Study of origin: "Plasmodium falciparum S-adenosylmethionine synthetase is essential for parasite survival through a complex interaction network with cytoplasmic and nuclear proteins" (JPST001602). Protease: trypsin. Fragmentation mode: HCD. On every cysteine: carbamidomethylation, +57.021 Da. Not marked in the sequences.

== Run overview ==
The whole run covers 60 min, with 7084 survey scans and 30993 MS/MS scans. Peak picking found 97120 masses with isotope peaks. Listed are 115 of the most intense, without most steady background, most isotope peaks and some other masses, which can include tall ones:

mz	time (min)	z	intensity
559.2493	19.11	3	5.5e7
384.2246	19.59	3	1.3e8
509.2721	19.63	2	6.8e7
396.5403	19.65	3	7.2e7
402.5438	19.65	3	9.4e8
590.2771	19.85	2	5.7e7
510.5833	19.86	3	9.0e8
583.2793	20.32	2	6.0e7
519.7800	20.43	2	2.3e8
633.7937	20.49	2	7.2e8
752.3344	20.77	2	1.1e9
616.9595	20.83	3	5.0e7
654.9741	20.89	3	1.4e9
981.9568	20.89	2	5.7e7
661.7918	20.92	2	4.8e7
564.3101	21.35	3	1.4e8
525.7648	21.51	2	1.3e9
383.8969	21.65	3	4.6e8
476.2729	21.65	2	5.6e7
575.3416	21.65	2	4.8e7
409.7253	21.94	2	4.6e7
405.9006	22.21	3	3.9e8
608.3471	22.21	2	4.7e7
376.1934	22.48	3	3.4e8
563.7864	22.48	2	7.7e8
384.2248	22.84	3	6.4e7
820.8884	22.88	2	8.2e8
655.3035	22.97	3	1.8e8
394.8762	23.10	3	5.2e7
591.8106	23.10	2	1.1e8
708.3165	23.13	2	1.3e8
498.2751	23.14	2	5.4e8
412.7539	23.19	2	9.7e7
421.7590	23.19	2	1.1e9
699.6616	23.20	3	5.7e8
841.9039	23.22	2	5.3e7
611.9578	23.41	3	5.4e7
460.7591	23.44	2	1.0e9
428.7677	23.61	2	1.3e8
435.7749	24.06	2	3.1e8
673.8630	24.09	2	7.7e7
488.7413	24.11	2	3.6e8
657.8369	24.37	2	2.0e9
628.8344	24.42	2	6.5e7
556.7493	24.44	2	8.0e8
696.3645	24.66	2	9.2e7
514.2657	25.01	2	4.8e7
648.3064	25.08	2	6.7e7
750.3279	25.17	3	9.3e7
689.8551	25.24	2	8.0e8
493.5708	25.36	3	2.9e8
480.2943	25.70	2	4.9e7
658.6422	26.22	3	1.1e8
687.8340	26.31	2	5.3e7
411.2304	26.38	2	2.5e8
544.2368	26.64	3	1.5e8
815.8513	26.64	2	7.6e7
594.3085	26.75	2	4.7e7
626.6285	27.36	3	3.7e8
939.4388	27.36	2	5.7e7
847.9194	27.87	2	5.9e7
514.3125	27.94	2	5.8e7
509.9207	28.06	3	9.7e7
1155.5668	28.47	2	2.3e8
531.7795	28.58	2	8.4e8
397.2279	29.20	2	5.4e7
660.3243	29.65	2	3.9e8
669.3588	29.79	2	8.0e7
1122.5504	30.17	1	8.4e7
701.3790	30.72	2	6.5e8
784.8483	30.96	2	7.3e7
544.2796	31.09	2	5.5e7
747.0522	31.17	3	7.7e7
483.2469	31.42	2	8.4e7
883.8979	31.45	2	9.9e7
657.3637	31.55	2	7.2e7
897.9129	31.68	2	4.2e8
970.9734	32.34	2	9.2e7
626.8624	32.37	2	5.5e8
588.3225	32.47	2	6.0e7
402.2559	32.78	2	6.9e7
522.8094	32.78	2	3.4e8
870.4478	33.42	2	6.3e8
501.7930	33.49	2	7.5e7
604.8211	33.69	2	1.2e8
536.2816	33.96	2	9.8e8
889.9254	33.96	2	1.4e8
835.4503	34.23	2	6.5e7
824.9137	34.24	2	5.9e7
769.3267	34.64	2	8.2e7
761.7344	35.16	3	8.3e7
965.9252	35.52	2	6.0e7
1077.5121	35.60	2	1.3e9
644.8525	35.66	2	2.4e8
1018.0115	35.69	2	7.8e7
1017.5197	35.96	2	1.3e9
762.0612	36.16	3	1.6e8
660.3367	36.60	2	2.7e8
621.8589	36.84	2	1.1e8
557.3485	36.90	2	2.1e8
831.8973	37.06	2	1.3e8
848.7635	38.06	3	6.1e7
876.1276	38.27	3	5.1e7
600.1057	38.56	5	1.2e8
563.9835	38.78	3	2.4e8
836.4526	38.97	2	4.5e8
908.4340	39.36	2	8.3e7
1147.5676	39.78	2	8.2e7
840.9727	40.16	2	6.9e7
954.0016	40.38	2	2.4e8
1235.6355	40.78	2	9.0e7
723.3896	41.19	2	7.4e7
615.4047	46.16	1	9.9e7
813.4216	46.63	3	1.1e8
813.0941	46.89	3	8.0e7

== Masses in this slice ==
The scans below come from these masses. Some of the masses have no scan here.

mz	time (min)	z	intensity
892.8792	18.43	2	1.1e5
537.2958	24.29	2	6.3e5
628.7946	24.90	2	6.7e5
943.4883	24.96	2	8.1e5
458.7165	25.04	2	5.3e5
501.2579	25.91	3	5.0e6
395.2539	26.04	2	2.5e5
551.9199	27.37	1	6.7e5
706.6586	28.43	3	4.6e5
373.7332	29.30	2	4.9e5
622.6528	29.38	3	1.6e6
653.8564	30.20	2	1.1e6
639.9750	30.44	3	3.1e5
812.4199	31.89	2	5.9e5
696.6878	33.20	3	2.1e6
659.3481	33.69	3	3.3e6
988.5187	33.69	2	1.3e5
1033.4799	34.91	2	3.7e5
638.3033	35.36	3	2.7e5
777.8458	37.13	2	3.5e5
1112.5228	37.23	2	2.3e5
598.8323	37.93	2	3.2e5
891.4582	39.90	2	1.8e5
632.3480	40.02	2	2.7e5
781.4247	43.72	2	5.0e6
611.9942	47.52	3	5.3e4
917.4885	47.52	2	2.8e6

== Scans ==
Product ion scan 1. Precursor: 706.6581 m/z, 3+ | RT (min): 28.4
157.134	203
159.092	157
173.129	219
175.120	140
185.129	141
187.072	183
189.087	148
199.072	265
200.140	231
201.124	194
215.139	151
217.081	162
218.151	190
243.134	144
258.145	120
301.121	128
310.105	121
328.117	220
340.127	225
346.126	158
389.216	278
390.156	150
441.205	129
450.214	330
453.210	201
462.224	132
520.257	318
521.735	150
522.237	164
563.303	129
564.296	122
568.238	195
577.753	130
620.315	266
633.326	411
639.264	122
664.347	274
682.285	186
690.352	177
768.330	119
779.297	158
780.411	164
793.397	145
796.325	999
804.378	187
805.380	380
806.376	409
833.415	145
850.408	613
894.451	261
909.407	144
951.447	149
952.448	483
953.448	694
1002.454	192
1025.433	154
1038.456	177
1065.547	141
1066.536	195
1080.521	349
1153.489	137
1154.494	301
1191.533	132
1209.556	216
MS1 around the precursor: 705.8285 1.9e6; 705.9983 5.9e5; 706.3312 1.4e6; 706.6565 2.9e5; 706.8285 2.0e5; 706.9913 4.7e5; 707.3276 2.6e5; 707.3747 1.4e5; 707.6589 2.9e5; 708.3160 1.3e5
Annotation: 389.216: y3 +NQK; 520.257: y4 +M; 780.411: y6 +FL; 894.451: y7 +N; 1080.521: y9 +GE; 1209.556: y10 +E; 340.127: b3 +DSH; 453.210: b4 +I; 568.238: b5 +D; 682.285: b6 +N; 796.325: b7 +N; 909.407: b8 +I; 1038.456: b9 +E; 258.145: y2-NH3; 779.297: b7-NH3; 390.156: b7-NH3 2+; 768.330: a7
Sequence: DSHIDNNIEGENFLMNQK
Probability: 0.99
Likely co-fragmented peptide: ESELFDNIEDAK (2+, m/z 705.33): 217.081: b2; 218.151: y2; 346.126: b3; 462.224: y4; 804.378: y7; 951.447: y8

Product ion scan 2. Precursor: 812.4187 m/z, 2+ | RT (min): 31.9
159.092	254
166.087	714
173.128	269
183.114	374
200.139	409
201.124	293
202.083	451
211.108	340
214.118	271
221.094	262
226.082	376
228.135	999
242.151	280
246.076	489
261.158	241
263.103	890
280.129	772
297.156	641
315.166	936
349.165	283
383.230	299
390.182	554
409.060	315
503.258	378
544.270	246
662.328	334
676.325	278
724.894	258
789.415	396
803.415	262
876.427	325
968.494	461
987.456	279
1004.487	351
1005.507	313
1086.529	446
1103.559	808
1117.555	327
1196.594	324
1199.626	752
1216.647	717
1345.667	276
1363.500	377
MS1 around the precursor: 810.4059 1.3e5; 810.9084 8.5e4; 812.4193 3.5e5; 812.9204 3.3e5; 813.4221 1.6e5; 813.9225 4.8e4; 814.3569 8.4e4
Annotation: 166.087: y1 +F; 280.129: y2 +N; 968.494: y8; 1196.594: y10 +NN; 228.135: b2 +LN; 315.166: b3 +S; 1004.487: b9; 1103.559: b10 +V; 1216.647: b11 +L; 263.103: y2-NH3; 211.108: b2-NH3; 297.156: b3-H2O; 987.456: b9-NH3; 1086.529: b10-NH3; 1199.626: b11-NH3; 200.139: a2; 803.415: parent-H2O 2+; 173.128: int(SL-CO); 183.114: int(SL-H2O); 201.124: int(SL); 202.083: int(NS); 214.118: int(NV); 242.151: int(LQ); 349.165: int(NPH)
Sequence: LNSLNNPHNVLQNF
Probability: 0.99

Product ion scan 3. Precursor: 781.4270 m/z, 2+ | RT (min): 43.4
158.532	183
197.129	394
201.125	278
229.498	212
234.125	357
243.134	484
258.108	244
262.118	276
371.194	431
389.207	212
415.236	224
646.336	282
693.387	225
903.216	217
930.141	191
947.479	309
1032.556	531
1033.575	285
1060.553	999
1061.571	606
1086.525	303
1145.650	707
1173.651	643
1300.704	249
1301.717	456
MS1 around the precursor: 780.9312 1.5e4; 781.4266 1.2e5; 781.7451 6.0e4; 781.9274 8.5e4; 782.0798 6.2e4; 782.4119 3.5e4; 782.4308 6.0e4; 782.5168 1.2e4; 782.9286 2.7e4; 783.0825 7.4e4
Annotation: 389.207: y3 +QEL; 1300.704: y11; 262.118: b2 +NF; 646.336: b5 +DLR; 947.479: b8 +PGF; 1060.553: b9 +I; 1173.651: b10 +I; 1301.717: b11 +Q; 243.134: y2-H2O; 371.194: y3-H2O; 234.125: a2; 1145.650: a10; 258.108: int(QE); 415.236: int(PGFI)
Sequence: NFDLRPGFIIQEL
Probability: 0.99

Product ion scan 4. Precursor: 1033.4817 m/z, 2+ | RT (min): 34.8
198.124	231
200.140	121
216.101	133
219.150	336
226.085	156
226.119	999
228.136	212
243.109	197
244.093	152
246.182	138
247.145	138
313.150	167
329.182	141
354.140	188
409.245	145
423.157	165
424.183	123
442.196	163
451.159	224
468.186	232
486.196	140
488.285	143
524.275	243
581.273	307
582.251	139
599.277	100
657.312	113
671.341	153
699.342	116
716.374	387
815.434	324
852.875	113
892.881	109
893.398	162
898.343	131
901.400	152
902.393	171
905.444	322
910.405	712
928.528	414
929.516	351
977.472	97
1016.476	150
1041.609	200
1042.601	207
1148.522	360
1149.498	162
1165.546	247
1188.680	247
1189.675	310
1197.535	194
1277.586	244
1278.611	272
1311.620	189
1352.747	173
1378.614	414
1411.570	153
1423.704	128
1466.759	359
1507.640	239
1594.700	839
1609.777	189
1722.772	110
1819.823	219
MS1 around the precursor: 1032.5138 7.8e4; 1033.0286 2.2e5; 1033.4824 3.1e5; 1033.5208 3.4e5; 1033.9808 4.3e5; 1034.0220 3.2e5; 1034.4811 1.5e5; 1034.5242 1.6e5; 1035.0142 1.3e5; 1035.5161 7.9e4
Annotation: 246.182: y2 +VK; 409.245: y3 +Y; 524.275: y4 +D; 671.341: y5 +F; 905.444: y7 +SF; 1148.522: y9 +NE; 1277.586: y10 +E; 1378.614: y11 +T; 1507.640: y12 +E; 1594.700: y13 +S; 1722.772: y14 +Q; 1819.823: y15 +P; 910.405: y15 2+; 247.145: b2 +VF; 1016.476: y8-H2O; 852.875: y14-H2O 2+; 901.400: b8-NH3; 219.150: a2; 313.150: int(PQS); 442.196: int(PQSE)
Sequence: VFPQSETENESFFDYVK
Probability: 0.99

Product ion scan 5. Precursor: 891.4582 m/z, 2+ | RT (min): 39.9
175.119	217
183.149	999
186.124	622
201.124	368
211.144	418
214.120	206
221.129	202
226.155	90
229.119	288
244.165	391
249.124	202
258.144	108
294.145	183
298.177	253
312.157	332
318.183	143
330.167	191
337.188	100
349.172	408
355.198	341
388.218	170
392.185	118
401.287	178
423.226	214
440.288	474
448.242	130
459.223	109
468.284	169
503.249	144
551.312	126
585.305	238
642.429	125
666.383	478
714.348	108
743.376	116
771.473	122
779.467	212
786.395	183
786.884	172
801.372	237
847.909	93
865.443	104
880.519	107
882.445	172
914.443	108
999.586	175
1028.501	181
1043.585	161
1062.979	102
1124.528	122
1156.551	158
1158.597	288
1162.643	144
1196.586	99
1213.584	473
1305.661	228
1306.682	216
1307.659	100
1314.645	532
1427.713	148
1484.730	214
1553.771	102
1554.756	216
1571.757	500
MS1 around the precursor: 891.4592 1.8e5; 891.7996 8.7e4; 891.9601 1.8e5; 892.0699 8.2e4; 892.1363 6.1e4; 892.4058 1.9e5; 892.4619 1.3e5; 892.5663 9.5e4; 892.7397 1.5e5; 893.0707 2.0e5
Annotation: 244.165: y2 +PK; 440.288: y4 +PV; 666.383: y6 +PE; 779.467: y7 +L; 880.519: y8 +T; 1043.585: y9 +Y; 1158.597: y10 +D; 1305.661: y11 +F; 1553.771: y13 +TF; 229.119: b2 +EV; 330.167: b3 +T; 1213.584: b10; 226.155: y2-H2O; 551.312: y5-H2O; 312.157: b3-H2O; 459.223: b4-H2O; 201.124: a2; 882.445: parent-H2O 2+; 423.226: int(PEPV)
Sequence: EVTFFDYTLPEPVPK
Probability: 0.99

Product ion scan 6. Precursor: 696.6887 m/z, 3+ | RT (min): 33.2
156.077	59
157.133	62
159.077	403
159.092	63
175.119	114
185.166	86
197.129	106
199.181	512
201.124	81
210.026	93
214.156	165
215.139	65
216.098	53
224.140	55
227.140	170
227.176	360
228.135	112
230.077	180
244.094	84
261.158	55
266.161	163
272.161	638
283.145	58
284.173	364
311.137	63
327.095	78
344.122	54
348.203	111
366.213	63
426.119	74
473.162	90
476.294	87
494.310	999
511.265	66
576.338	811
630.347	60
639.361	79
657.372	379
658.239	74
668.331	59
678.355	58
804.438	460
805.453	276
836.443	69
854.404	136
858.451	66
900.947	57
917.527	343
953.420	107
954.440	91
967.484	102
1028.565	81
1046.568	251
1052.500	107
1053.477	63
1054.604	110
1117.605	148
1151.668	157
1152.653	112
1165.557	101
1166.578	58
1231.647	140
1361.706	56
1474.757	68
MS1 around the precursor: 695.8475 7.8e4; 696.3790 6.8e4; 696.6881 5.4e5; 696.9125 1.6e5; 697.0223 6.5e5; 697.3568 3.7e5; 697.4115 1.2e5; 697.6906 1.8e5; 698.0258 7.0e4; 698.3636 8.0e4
Annotation: 284.173: y2 +HK; 494.310: y4 +PL; 657.372: y5 +Y; 804.438: y6 +F; 917.527: y7 +I; 1046.568: y8 +E; 1117.605: y9 +A; 1231.647: y10 +N; 159.077: b2 +SA; 272.161: b3 +L; 266.161: y2-H2O; 1028.565: y8-H2O; 199.181: int(LL-CO); 216.098: int(NE-CO); 227.176: int(LL); 228.135: int(LN); 230.077: int(ND); 244.094: int(NE); 261.158: int(IF); 283.145: int(FY-CO); 311.137: int(FY); 344.122: int(NDN); 348.203: int(PLH); 473.162: int(NDNE); 511.265: int(YPLH)
Sequence: SALLNDNENAEIFYPLHK
Probability: 0.99

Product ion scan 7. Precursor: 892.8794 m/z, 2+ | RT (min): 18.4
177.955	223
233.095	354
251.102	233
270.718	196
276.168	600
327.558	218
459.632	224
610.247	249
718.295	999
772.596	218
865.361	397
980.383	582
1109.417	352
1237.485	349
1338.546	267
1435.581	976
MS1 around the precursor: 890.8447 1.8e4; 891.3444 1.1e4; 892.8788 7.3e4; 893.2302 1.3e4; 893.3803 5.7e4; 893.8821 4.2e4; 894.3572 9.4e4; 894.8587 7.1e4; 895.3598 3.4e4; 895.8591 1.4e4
Annotation: 276.168: y2 +TR; 865.361: y7; 980.383: y8 +D; 1109.417: y9 +E; 1237.485: y10 +Q; 1338.546: y11 +T; 1435.581: y12 +P; 718.295: y12 2+; 251.102: b2 +YS; 610.247: y10-H2O 2+; 233.095: b2-H2O
Sequence: YSVPTQEDEEESDTR
Probability: 0.99

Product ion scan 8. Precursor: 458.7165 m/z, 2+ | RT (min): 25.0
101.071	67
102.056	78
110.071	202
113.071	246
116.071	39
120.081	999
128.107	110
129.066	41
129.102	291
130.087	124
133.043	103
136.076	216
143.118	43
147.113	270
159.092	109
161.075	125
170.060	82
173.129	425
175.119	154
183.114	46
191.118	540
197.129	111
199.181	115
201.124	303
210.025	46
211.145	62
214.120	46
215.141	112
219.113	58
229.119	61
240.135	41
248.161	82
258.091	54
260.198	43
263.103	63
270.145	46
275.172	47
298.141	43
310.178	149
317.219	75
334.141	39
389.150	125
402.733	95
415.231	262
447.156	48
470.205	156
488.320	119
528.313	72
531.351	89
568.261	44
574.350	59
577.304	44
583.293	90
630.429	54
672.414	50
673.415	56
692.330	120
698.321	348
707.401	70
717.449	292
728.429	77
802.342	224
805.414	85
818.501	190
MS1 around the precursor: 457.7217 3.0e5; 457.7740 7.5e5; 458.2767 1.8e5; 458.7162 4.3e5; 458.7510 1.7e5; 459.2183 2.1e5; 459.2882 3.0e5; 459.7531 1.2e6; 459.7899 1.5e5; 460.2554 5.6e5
Annotation: 147.113: y1 +K; 310.178: y2 +Y; 470.205: y3 +C; 583.293: y4 +I; 698.321: y5 +D; 219.113: b2 +AF; 334.141: b3 +D; 129.102: y1-H2O; 130.087: y1-NH3; 191.118: a2; 389.150: int(DIC); 120.081: immonium F; 133.043: immonium C(cam); 136.076: immonium Y
Sequence: AFDICYK
Probability: 0.99
Likely co-fragmented peptide: VTSVTIGIK (2+, m/z 459.29): 201.124: b2; 260.198: y2; 317.219: y3; 531.351: y5; 717.449: y7; 818.501: y8

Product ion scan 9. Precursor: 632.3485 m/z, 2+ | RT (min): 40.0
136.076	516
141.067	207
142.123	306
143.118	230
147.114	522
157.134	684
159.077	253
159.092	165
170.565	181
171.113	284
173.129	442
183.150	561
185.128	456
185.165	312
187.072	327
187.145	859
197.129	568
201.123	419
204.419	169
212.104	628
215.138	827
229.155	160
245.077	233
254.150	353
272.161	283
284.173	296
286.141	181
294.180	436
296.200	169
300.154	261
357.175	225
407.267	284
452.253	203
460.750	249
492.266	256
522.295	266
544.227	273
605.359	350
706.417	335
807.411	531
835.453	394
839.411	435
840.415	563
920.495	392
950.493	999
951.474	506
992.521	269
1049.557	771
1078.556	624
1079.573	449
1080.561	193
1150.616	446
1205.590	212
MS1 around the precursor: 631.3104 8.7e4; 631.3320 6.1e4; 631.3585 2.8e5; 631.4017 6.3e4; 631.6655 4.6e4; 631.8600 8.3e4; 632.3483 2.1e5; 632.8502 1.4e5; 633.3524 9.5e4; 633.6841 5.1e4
Annotation: 147.114: y1 +K; 294.180: y2 +F; 407.267: y3 +I; 522.295: y4 +D; 706.417: y6 +AL; 835.453: y7 +E; 950.493: y8 +D; 1049.557: y9 +V; 1150.616: y10 +T; 215.138: b2 +LT; 197.129: b2-H2O; 296.200: b3-H2O; 839.411: b8-H2O; 187.145: a2; 300.154: int(ALD)
Sequence: LTVDEALDIFK
Probability: 0.99

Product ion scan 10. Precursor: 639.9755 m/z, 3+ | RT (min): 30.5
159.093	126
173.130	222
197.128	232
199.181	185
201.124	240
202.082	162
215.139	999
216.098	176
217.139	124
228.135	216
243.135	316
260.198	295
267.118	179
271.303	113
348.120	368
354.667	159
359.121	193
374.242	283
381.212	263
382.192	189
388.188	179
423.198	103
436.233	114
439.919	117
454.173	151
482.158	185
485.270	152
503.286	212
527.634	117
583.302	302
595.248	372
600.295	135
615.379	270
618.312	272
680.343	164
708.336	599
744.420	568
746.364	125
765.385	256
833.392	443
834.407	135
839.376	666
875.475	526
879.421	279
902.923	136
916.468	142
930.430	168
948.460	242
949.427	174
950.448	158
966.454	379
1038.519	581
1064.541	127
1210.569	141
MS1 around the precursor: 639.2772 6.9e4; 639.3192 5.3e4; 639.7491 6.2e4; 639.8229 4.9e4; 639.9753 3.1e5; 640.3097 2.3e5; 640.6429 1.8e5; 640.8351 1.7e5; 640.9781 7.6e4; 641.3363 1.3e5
Annotation: 260.198: y2 +IK; 374.242: y3 +N; 503.286: y4 +E; 618.312: y5 +D; 765.385: y6 +F; 879.421: y7 +N; 966.454: y8 +S; 1210.569: y10 +MI; 902.923: y15 2+; 595.248: b5; 708.336: b6 +L; 354.667: b6 2+; 839.376: b7 +M; 485.270: y4-H2O; 243.135: y4-H2O 2+; 600.295: y5-H2O; 948.460: y8-H2O; 949.427: y8-NH3; 201.124: a2; 680.343: a6; 359.121: int(DEN); 382.192: int(HLM)
Sequence: IDNDHLMISNFDENIK
Probability: 0.99

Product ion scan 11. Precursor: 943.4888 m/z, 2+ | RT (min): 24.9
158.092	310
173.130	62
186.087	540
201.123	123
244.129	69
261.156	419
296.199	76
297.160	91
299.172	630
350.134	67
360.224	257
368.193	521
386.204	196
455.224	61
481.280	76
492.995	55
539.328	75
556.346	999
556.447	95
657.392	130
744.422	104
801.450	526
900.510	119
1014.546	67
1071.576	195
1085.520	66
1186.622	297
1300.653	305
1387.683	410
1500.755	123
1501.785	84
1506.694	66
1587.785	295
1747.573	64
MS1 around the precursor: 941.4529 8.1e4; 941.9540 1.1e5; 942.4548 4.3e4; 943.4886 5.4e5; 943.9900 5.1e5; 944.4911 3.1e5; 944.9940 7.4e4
Annotation: 261.156: y2 +NK; 360.224: y3 +V; 556.346: y5 +PV; 657.392: y6 +T; 744.422: y7 +S; 801.450: y8 +G; 900.510: y9 +V; 1014.546: y10 +N; 1071.576: y11 +G; 1186.622: y12 +N[Deamidated]; 1300.653: y13 +N; 1387.683: y14 +S; 1500.755: y15 +L; 1587.785: y16 +S; 186.087: b2 +NA; 299.172: b3 +I; 386.204: b4 +S; 1085.520: b11; 244.129: y2-NH3; 539.328: y5-NH3; 368.193: b4-H2O; 481.280: b5-H2O; 158.092: a2; 173.130: int(IS-CO); 201.123: int(IS); 296.199: int(PVV)
Sequence: NAISLSNN[Deamidated]GNVGSTPVVNK
Probability: 0.98

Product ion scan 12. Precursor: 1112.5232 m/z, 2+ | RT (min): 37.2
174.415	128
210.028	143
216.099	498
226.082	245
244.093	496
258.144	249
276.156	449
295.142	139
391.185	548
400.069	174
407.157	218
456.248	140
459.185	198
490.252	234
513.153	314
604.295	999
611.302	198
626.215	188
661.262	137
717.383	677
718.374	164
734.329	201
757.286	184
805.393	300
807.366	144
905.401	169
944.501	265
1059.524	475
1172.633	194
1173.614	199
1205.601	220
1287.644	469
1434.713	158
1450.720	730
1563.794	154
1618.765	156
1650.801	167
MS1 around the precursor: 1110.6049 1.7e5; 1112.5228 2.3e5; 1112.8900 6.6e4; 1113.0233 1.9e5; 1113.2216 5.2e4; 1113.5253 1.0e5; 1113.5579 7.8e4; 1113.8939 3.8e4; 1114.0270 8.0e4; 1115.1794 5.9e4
Annotation: 276.156: y2 +EK; 391.185: y3 +D; 490.252: y4 +V; 604.295: y5 +N; 717.383: y6 +I; 944.501: y8 +NI; 1059.524: y9 +D; 1172.633: y10 +L; 1287.644: y11 +D; 1450.720: y12 +Y; 1563.794: y13 +L; 244.093: b2 +NE; 459.185: b4 +NT; 258.144: y2-H2O; 226.082: b2-H2O; 216.099: a2; 456.248: int(LDNI)
Sequence: NENTDSLYDLDNIINVDEK
Probability: 0.99

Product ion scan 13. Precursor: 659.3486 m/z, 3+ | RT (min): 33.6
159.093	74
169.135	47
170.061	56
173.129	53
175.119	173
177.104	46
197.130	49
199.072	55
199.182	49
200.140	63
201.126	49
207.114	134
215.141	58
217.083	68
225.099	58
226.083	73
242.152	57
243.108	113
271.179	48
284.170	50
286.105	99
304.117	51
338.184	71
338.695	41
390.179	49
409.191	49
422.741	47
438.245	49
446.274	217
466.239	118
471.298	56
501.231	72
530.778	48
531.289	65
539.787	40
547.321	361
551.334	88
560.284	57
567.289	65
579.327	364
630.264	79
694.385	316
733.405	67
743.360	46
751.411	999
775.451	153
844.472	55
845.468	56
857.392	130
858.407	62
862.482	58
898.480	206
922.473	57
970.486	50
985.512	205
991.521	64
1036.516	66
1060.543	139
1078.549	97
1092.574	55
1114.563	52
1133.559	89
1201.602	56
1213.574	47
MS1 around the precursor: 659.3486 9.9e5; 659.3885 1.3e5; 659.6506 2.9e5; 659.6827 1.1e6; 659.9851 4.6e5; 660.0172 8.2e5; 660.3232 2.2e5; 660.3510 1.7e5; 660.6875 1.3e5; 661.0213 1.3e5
Annotation: 175.119: y1 +R; 446.274: y4 +SAL; 547.321: y5 +T; 694.385: y6 +F; 751.411: y7 +G; 898.480: y8 +F; 985.512: y9 +S; 1114.563: y10 +E; 1201.602: y11 +S; 242.152: b2 +IQ; 466.239: b4 +SH; 579.327: b5 +L; 338.695: b6 2+ +P; 775.451: b7 +V; 862.482: b8 +S; 991.521: b9 +E; 1078.549: b10 +S; 539.787: b10 2+; 271.179: y2-NH3; 733.405: y7-H2O; 844.472: b8-H2O; 845.468: b8-NH3; 422.741: b8-H2O 2+; 1060.543: b10-H2O; 530.778: b10-H2O 2+; 438.245: a4; 551.334: a5; 169.135: int(PV-CO); 197.130: int(PV); 199.072: int(SE-H2O); 217.083: int(SE); 225.099: int(SH); 286.105: int(SES-H2O); 304.117: int(SES); 338.184: int(SHL)
Sequence: IQSHLPVSESFGFTSALR
Probability: 0.99

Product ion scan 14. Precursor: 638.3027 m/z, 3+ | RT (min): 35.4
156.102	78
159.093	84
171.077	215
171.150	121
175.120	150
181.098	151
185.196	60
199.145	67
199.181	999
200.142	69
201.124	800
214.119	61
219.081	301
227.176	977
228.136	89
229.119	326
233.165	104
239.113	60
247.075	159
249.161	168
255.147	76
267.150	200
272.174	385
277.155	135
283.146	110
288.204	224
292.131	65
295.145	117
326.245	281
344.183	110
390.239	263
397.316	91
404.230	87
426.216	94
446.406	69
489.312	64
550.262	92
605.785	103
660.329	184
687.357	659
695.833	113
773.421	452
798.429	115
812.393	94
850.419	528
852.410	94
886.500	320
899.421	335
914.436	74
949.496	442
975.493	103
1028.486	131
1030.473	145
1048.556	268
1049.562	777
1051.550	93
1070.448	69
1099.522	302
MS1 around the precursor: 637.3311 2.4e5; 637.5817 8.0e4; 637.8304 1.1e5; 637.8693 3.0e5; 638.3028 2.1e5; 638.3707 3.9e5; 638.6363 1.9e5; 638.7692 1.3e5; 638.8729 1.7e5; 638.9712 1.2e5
Annotation: 175.120: y1 +R; 272.174: y2 +P; 798.429: y6; 1028.486: y8 +DD; 1099.522: y9 +A; 550.262: y9 2+; 695.833: y11 2+ +YQ; 229.119: b2 +DI; 255.147: y2-NH3; 605.785: y10-NH3 2+; 201.124: a2
Sequence: DIFFYQADDEHFIPR
Probability: 0.99

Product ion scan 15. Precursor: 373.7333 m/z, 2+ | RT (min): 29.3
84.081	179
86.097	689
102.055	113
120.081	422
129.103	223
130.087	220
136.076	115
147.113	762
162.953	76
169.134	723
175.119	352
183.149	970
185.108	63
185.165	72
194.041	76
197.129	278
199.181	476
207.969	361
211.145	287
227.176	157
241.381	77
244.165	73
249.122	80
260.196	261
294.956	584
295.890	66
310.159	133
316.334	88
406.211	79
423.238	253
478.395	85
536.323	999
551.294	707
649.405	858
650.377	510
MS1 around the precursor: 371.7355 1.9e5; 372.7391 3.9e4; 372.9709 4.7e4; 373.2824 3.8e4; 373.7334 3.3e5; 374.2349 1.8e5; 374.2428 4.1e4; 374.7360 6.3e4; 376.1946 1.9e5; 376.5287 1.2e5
Annotation: none
Sequence: none found

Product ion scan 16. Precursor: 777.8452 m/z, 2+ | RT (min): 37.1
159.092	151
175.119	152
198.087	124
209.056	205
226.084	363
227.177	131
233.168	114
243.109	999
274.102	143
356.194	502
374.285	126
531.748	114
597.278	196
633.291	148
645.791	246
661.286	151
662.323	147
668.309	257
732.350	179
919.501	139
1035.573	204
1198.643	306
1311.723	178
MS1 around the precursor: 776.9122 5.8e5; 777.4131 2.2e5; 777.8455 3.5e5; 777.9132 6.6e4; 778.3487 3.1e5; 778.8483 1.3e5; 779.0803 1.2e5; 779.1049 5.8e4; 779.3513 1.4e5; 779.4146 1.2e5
Annotation: none
Sequence: unidentified

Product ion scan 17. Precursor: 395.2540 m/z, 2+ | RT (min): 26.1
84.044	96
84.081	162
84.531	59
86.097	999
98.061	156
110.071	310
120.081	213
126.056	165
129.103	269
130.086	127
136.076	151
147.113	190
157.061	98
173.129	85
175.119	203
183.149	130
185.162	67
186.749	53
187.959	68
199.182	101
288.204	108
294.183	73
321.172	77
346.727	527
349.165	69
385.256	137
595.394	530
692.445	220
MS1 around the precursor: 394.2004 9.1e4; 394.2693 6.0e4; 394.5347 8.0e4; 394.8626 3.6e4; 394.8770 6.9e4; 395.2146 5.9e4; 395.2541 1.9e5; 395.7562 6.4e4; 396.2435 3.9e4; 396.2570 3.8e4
Annotation: 175.119: y1 +R; 288.204: y2 +L; 385.256: y3 +P; 595.394: y5 +PL; 692.445: y6 +P; 346.727: y6 2+; 86.097: immonium L/I
Sequence: PPPLPLR
Probability: 0.90
Competing matches: PPPPLLR - 0.05

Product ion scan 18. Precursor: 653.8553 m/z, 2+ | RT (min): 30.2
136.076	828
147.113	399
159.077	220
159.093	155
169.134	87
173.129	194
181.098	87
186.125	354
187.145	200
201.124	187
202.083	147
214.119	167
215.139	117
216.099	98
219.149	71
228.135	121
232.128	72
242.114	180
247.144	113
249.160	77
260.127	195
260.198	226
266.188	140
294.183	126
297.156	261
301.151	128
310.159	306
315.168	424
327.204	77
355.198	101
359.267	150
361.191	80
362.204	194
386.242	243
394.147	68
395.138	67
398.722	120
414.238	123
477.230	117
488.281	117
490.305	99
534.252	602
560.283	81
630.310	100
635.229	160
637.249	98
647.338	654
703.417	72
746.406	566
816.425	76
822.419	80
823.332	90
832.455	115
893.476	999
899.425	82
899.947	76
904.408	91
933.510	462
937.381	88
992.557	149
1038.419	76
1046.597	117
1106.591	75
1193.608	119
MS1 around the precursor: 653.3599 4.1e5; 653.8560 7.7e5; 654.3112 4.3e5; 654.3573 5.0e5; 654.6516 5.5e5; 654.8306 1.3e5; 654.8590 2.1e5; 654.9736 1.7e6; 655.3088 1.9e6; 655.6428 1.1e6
Annotation: 147.113: y1 +K; 362.204: y3 +NT; 477.230: y4 +D; 534.252: y5 +G; 647.338: y6 +I; 746.406: y7 +V; 893.476: y8 +F; 1106.591: y10 +NV; 1193.608: y11 +S; 201.124: b2 +LS; 315.168: b3 +N; 414.238: b4 +V; 630.310: y6-NH3; 297.156: b3-H2O; 173.129: a2; 386.242: a4; 186.125: int(NV-CO); 202.083: int(SN); 214.119: int(NV); 216.099: int(NT); 219.149: int(VF-CO); 247.144: int(VF); 301.151: int(SNV); 361.191: int(NVF)
Sequence: LSNVFVIGDNTK
Probability: 0.99

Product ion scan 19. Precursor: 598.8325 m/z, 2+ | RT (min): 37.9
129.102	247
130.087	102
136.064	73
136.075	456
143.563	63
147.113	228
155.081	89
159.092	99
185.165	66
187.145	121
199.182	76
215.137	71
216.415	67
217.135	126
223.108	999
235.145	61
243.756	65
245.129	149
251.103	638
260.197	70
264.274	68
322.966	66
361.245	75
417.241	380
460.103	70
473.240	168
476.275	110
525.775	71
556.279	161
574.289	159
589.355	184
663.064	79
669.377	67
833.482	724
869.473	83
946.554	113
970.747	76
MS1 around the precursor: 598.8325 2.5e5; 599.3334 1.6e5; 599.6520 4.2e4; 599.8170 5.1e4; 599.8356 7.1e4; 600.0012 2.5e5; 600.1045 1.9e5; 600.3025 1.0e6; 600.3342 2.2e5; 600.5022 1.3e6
Annotation: 147.113: y1 +K; 260.197: y2 +I; 361.245: y3 +T; 476.275: y4 +D; 589.355: y5 +I; 833.482: y7 +PF; 417.241: y7 2+; 946.554: y8 +L; 251.103: b2 +SY; 129.102: y1-H2O; 130.087: y1-NH3; 223.108: a2; 187.145: int(TI-CO); 215.137: int(TI); 217.135: int(PF-CO); 245.129: int(PF); 473.240: int(PFID); 574.289: int(PFIDT); 136.075: immonium Y
Sequence: SYLPFIDTIK
Probability: 0.99

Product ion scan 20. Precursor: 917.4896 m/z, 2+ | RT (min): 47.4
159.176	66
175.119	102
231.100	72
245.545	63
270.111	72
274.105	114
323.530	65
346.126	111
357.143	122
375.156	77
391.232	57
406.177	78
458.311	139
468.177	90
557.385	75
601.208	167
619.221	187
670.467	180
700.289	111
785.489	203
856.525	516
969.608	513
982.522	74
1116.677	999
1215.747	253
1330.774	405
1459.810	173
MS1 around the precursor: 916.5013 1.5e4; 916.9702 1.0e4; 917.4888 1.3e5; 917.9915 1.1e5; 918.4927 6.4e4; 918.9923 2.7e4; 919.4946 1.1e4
Annotation: 175.119: y1 +R; 458.311: y4 +VAL; 557.385: y5 +V; 670.467: y6 +L; 785.489: y7 +D; 856.525: y8 +A; 969.608: y9 +I; 1116.677: y10 +F; 1215.747: y11 +V; 1330.774: y12 +D; 1459.810: y13 +E; 274.105: b3 +SGE; 375.156: b4 +T; 619.221: b6 +ED; 357.143: b4-H2O; 601.208: b6-H2O; 346.126: int(TED)
Sequence: SGETEDVFIADLVVALR
Probability: 0.99

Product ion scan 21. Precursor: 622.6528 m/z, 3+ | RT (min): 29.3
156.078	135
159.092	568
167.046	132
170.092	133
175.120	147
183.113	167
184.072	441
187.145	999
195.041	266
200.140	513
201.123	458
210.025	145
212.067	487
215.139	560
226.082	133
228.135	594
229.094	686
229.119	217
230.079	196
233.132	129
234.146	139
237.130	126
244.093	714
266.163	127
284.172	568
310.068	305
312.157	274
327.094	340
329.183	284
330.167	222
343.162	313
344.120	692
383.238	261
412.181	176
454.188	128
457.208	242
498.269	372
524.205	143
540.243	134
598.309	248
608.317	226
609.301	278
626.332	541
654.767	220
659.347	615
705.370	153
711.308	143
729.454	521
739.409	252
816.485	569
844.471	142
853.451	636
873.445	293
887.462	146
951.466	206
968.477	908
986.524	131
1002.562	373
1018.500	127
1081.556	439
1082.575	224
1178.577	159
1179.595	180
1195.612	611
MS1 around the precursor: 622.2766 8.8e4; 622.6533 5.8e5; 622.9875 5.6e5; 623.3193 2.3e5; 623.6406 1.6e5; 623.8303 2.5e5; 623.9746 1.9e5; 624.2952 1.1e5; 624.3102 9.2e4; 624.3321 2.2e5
Annotation: 284.172: y2 +HK; 383.238: y3 +V; 498.269: y4 +D; 626.332: y5 +Q; 739.409: y6 +I; 853.451: y7 +N; 968.477: y8 +D; 1081.556: y9 +L; 1195.612: y10 +N; 598.309: y10 2+; 705.370: y12 2+ +TI; 229.094: b2 +NN; 344.120: b3 +D; 457.208: b4 +I; 266.163: y2-H2O; 608.317: y5-H2O; 609.301: y5-NH3; 951.466: y8-NH3; 1178.577: y10-NH3; 212.067: b2-NH3; 327.094: b3-NH3; 540.243: b5-H2O; 187.145: int(IT-CO); 200.140: int(IN-CO); 201.123: int(DI-CO); 215.139: int(IT); 228.135: int(IN); 229.119: int(DI); 230.079: int(ND); 244.093: int(QD); 312.157: int(DIT-H2O); 329.183: int(TIN); 330.167: int(DIT); 343.162: int(NDI)
Sequence: NNDITINLDNIQDVHK
Probability: 0.99

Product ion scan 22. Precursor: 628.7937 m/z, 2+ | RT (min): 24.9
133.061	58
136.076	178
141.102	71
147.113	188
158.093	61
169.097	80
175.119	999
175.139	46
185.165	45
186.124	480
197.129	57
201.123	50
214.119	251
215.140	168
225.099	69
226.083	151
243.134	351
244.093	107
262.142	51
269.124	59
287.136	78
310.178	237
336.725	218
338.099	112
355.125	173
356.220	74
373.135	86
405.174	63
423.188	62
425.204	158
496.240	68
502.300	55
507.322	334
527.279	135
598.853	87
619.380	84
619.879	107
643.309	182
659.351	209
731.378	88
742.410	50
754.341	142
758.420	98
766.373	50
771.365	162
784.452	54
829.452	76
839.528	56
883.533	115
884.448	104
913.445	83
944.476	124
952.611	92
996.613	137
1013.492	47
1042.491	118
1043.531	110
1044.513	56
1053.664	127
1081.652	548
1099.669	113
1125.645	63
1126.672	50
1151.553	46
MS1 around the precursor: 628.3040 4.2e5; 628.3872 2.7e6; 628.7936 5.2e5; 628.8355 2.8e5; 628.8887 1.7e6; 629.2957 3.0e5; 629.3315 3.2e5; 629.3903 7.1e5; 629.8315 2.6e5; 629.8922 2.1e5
Annotation: 147.113: y1 +K; 310.178: y2 +Y; 425.204: y3 +D; 496.240: y4 +A; 643.309: y5 +F; 771.365: y6 +Q; 884.448: y7 +I; 1013.492: y8 +E; 244.093: b2 +EN; 373.135: b3 +E; 754.341: y6-NH3; 226.083: b2-H2O; 355.125: b3-H2O; 136.076: immonium Y
Sequence: ENEIQFADYK
Probability: 0.99
Likely co-fragmented peptide: VNVDAVGGEALGR (2+, m/z 628.84): 175.119: y1; 214.119: b2; 659.351: y7; 758.420: y8; 829.452: y9; 944.476: y10

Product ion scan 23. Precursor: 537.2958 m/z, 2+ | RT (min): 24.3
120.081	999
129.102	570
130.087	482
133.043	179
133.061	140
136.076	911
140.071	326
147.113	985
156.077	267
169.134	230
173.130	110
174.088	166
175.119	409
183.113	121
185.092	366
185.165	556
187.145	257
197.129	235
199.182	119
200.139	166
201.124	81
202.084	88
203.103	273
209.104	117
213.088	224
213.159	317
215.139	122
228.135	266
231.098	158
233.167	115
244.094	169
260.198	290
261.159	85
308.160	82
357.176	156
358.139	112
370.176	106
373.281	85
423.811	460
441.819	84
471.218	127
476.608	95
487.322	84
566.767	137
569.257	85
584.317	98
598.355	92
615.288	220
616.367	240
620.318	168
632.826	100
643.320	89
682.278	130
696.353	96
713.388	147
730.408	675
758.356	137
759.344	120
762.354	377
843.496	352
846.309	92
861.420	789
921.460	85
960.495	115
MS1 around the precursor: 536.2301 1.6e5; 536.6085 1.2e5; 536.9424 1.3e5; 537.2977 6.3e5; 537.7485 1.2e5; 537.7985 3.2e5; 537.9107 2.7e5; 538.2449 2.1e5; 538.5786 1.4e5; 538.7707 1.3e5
Annotation: 147.113: y1 +K; 260.198: y2 +I; 373.281: y3 +L; 487.322: y4 +N; 616.367: y5 +E; 730.408: y6 +N; 843.496: y7 +L; 231.098: b2 +ET; 129.102: y1-H2O; 130.087: y1-NH3; 598.355: y5-H2O; 713.388: y6-NH3; 213.088: b2-H2O; 569.257: b5-H2O; 203.103: a2; 357.176: int(LNE); 358.139: int(NEN); 471.218: int(LNEN)
Sequence: ETLNENLIK
Probability: 0.99

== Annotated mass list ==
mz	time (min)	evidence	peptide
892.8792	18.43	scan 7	YSVPTQEDEEESDTR
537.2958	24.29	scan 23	ETLNENLIK
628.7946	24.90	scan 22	ENEIQFADYK
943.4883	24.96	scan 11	NAISLSNN[Deamidated]GNVGSTPVVNK
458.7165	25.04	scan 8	AFDICYK
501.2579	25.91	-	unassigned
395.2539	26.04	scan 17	PPPLPLR
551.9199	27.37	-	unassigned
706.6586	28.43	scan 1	DSHIDNNIEGENFLMNQK
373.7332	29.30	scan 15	unassigned
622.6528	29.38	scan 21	NNDITINLDNIQDVHK
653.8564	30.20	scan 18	LSNVFVIGDNTK
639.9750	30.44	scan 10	IDNDHLMISNFDENIK
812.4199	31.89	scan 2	LNSLNNPHNVLQNF
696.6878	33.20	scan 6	SALLNDNENAEIFYPLHK
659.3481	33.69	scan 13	IQSHLPVSESFGFTSALR
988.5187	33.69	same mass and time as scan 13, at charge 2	IQSHLPVSESFGFTSALR
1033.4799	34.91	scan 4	VFPQSETENESFFDYVK
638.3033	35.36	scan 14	DIFFYQADDEHFIPR
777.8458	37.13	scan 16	unassigned
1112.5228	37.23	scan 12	NENTDSLYDLDNIINVDEK
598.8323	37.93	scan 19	SYLPFIDTIK
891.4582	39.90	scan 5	EVTFFDYTLPEPVPK
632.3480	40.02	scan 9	LTVDEALDIFK
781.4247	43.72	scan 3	NFDLRPGFIIQEL
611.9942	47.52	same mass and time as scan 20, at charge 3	SGETEDVFIADLVVALR
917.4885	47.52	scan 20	SGETEDVFIADLVVALR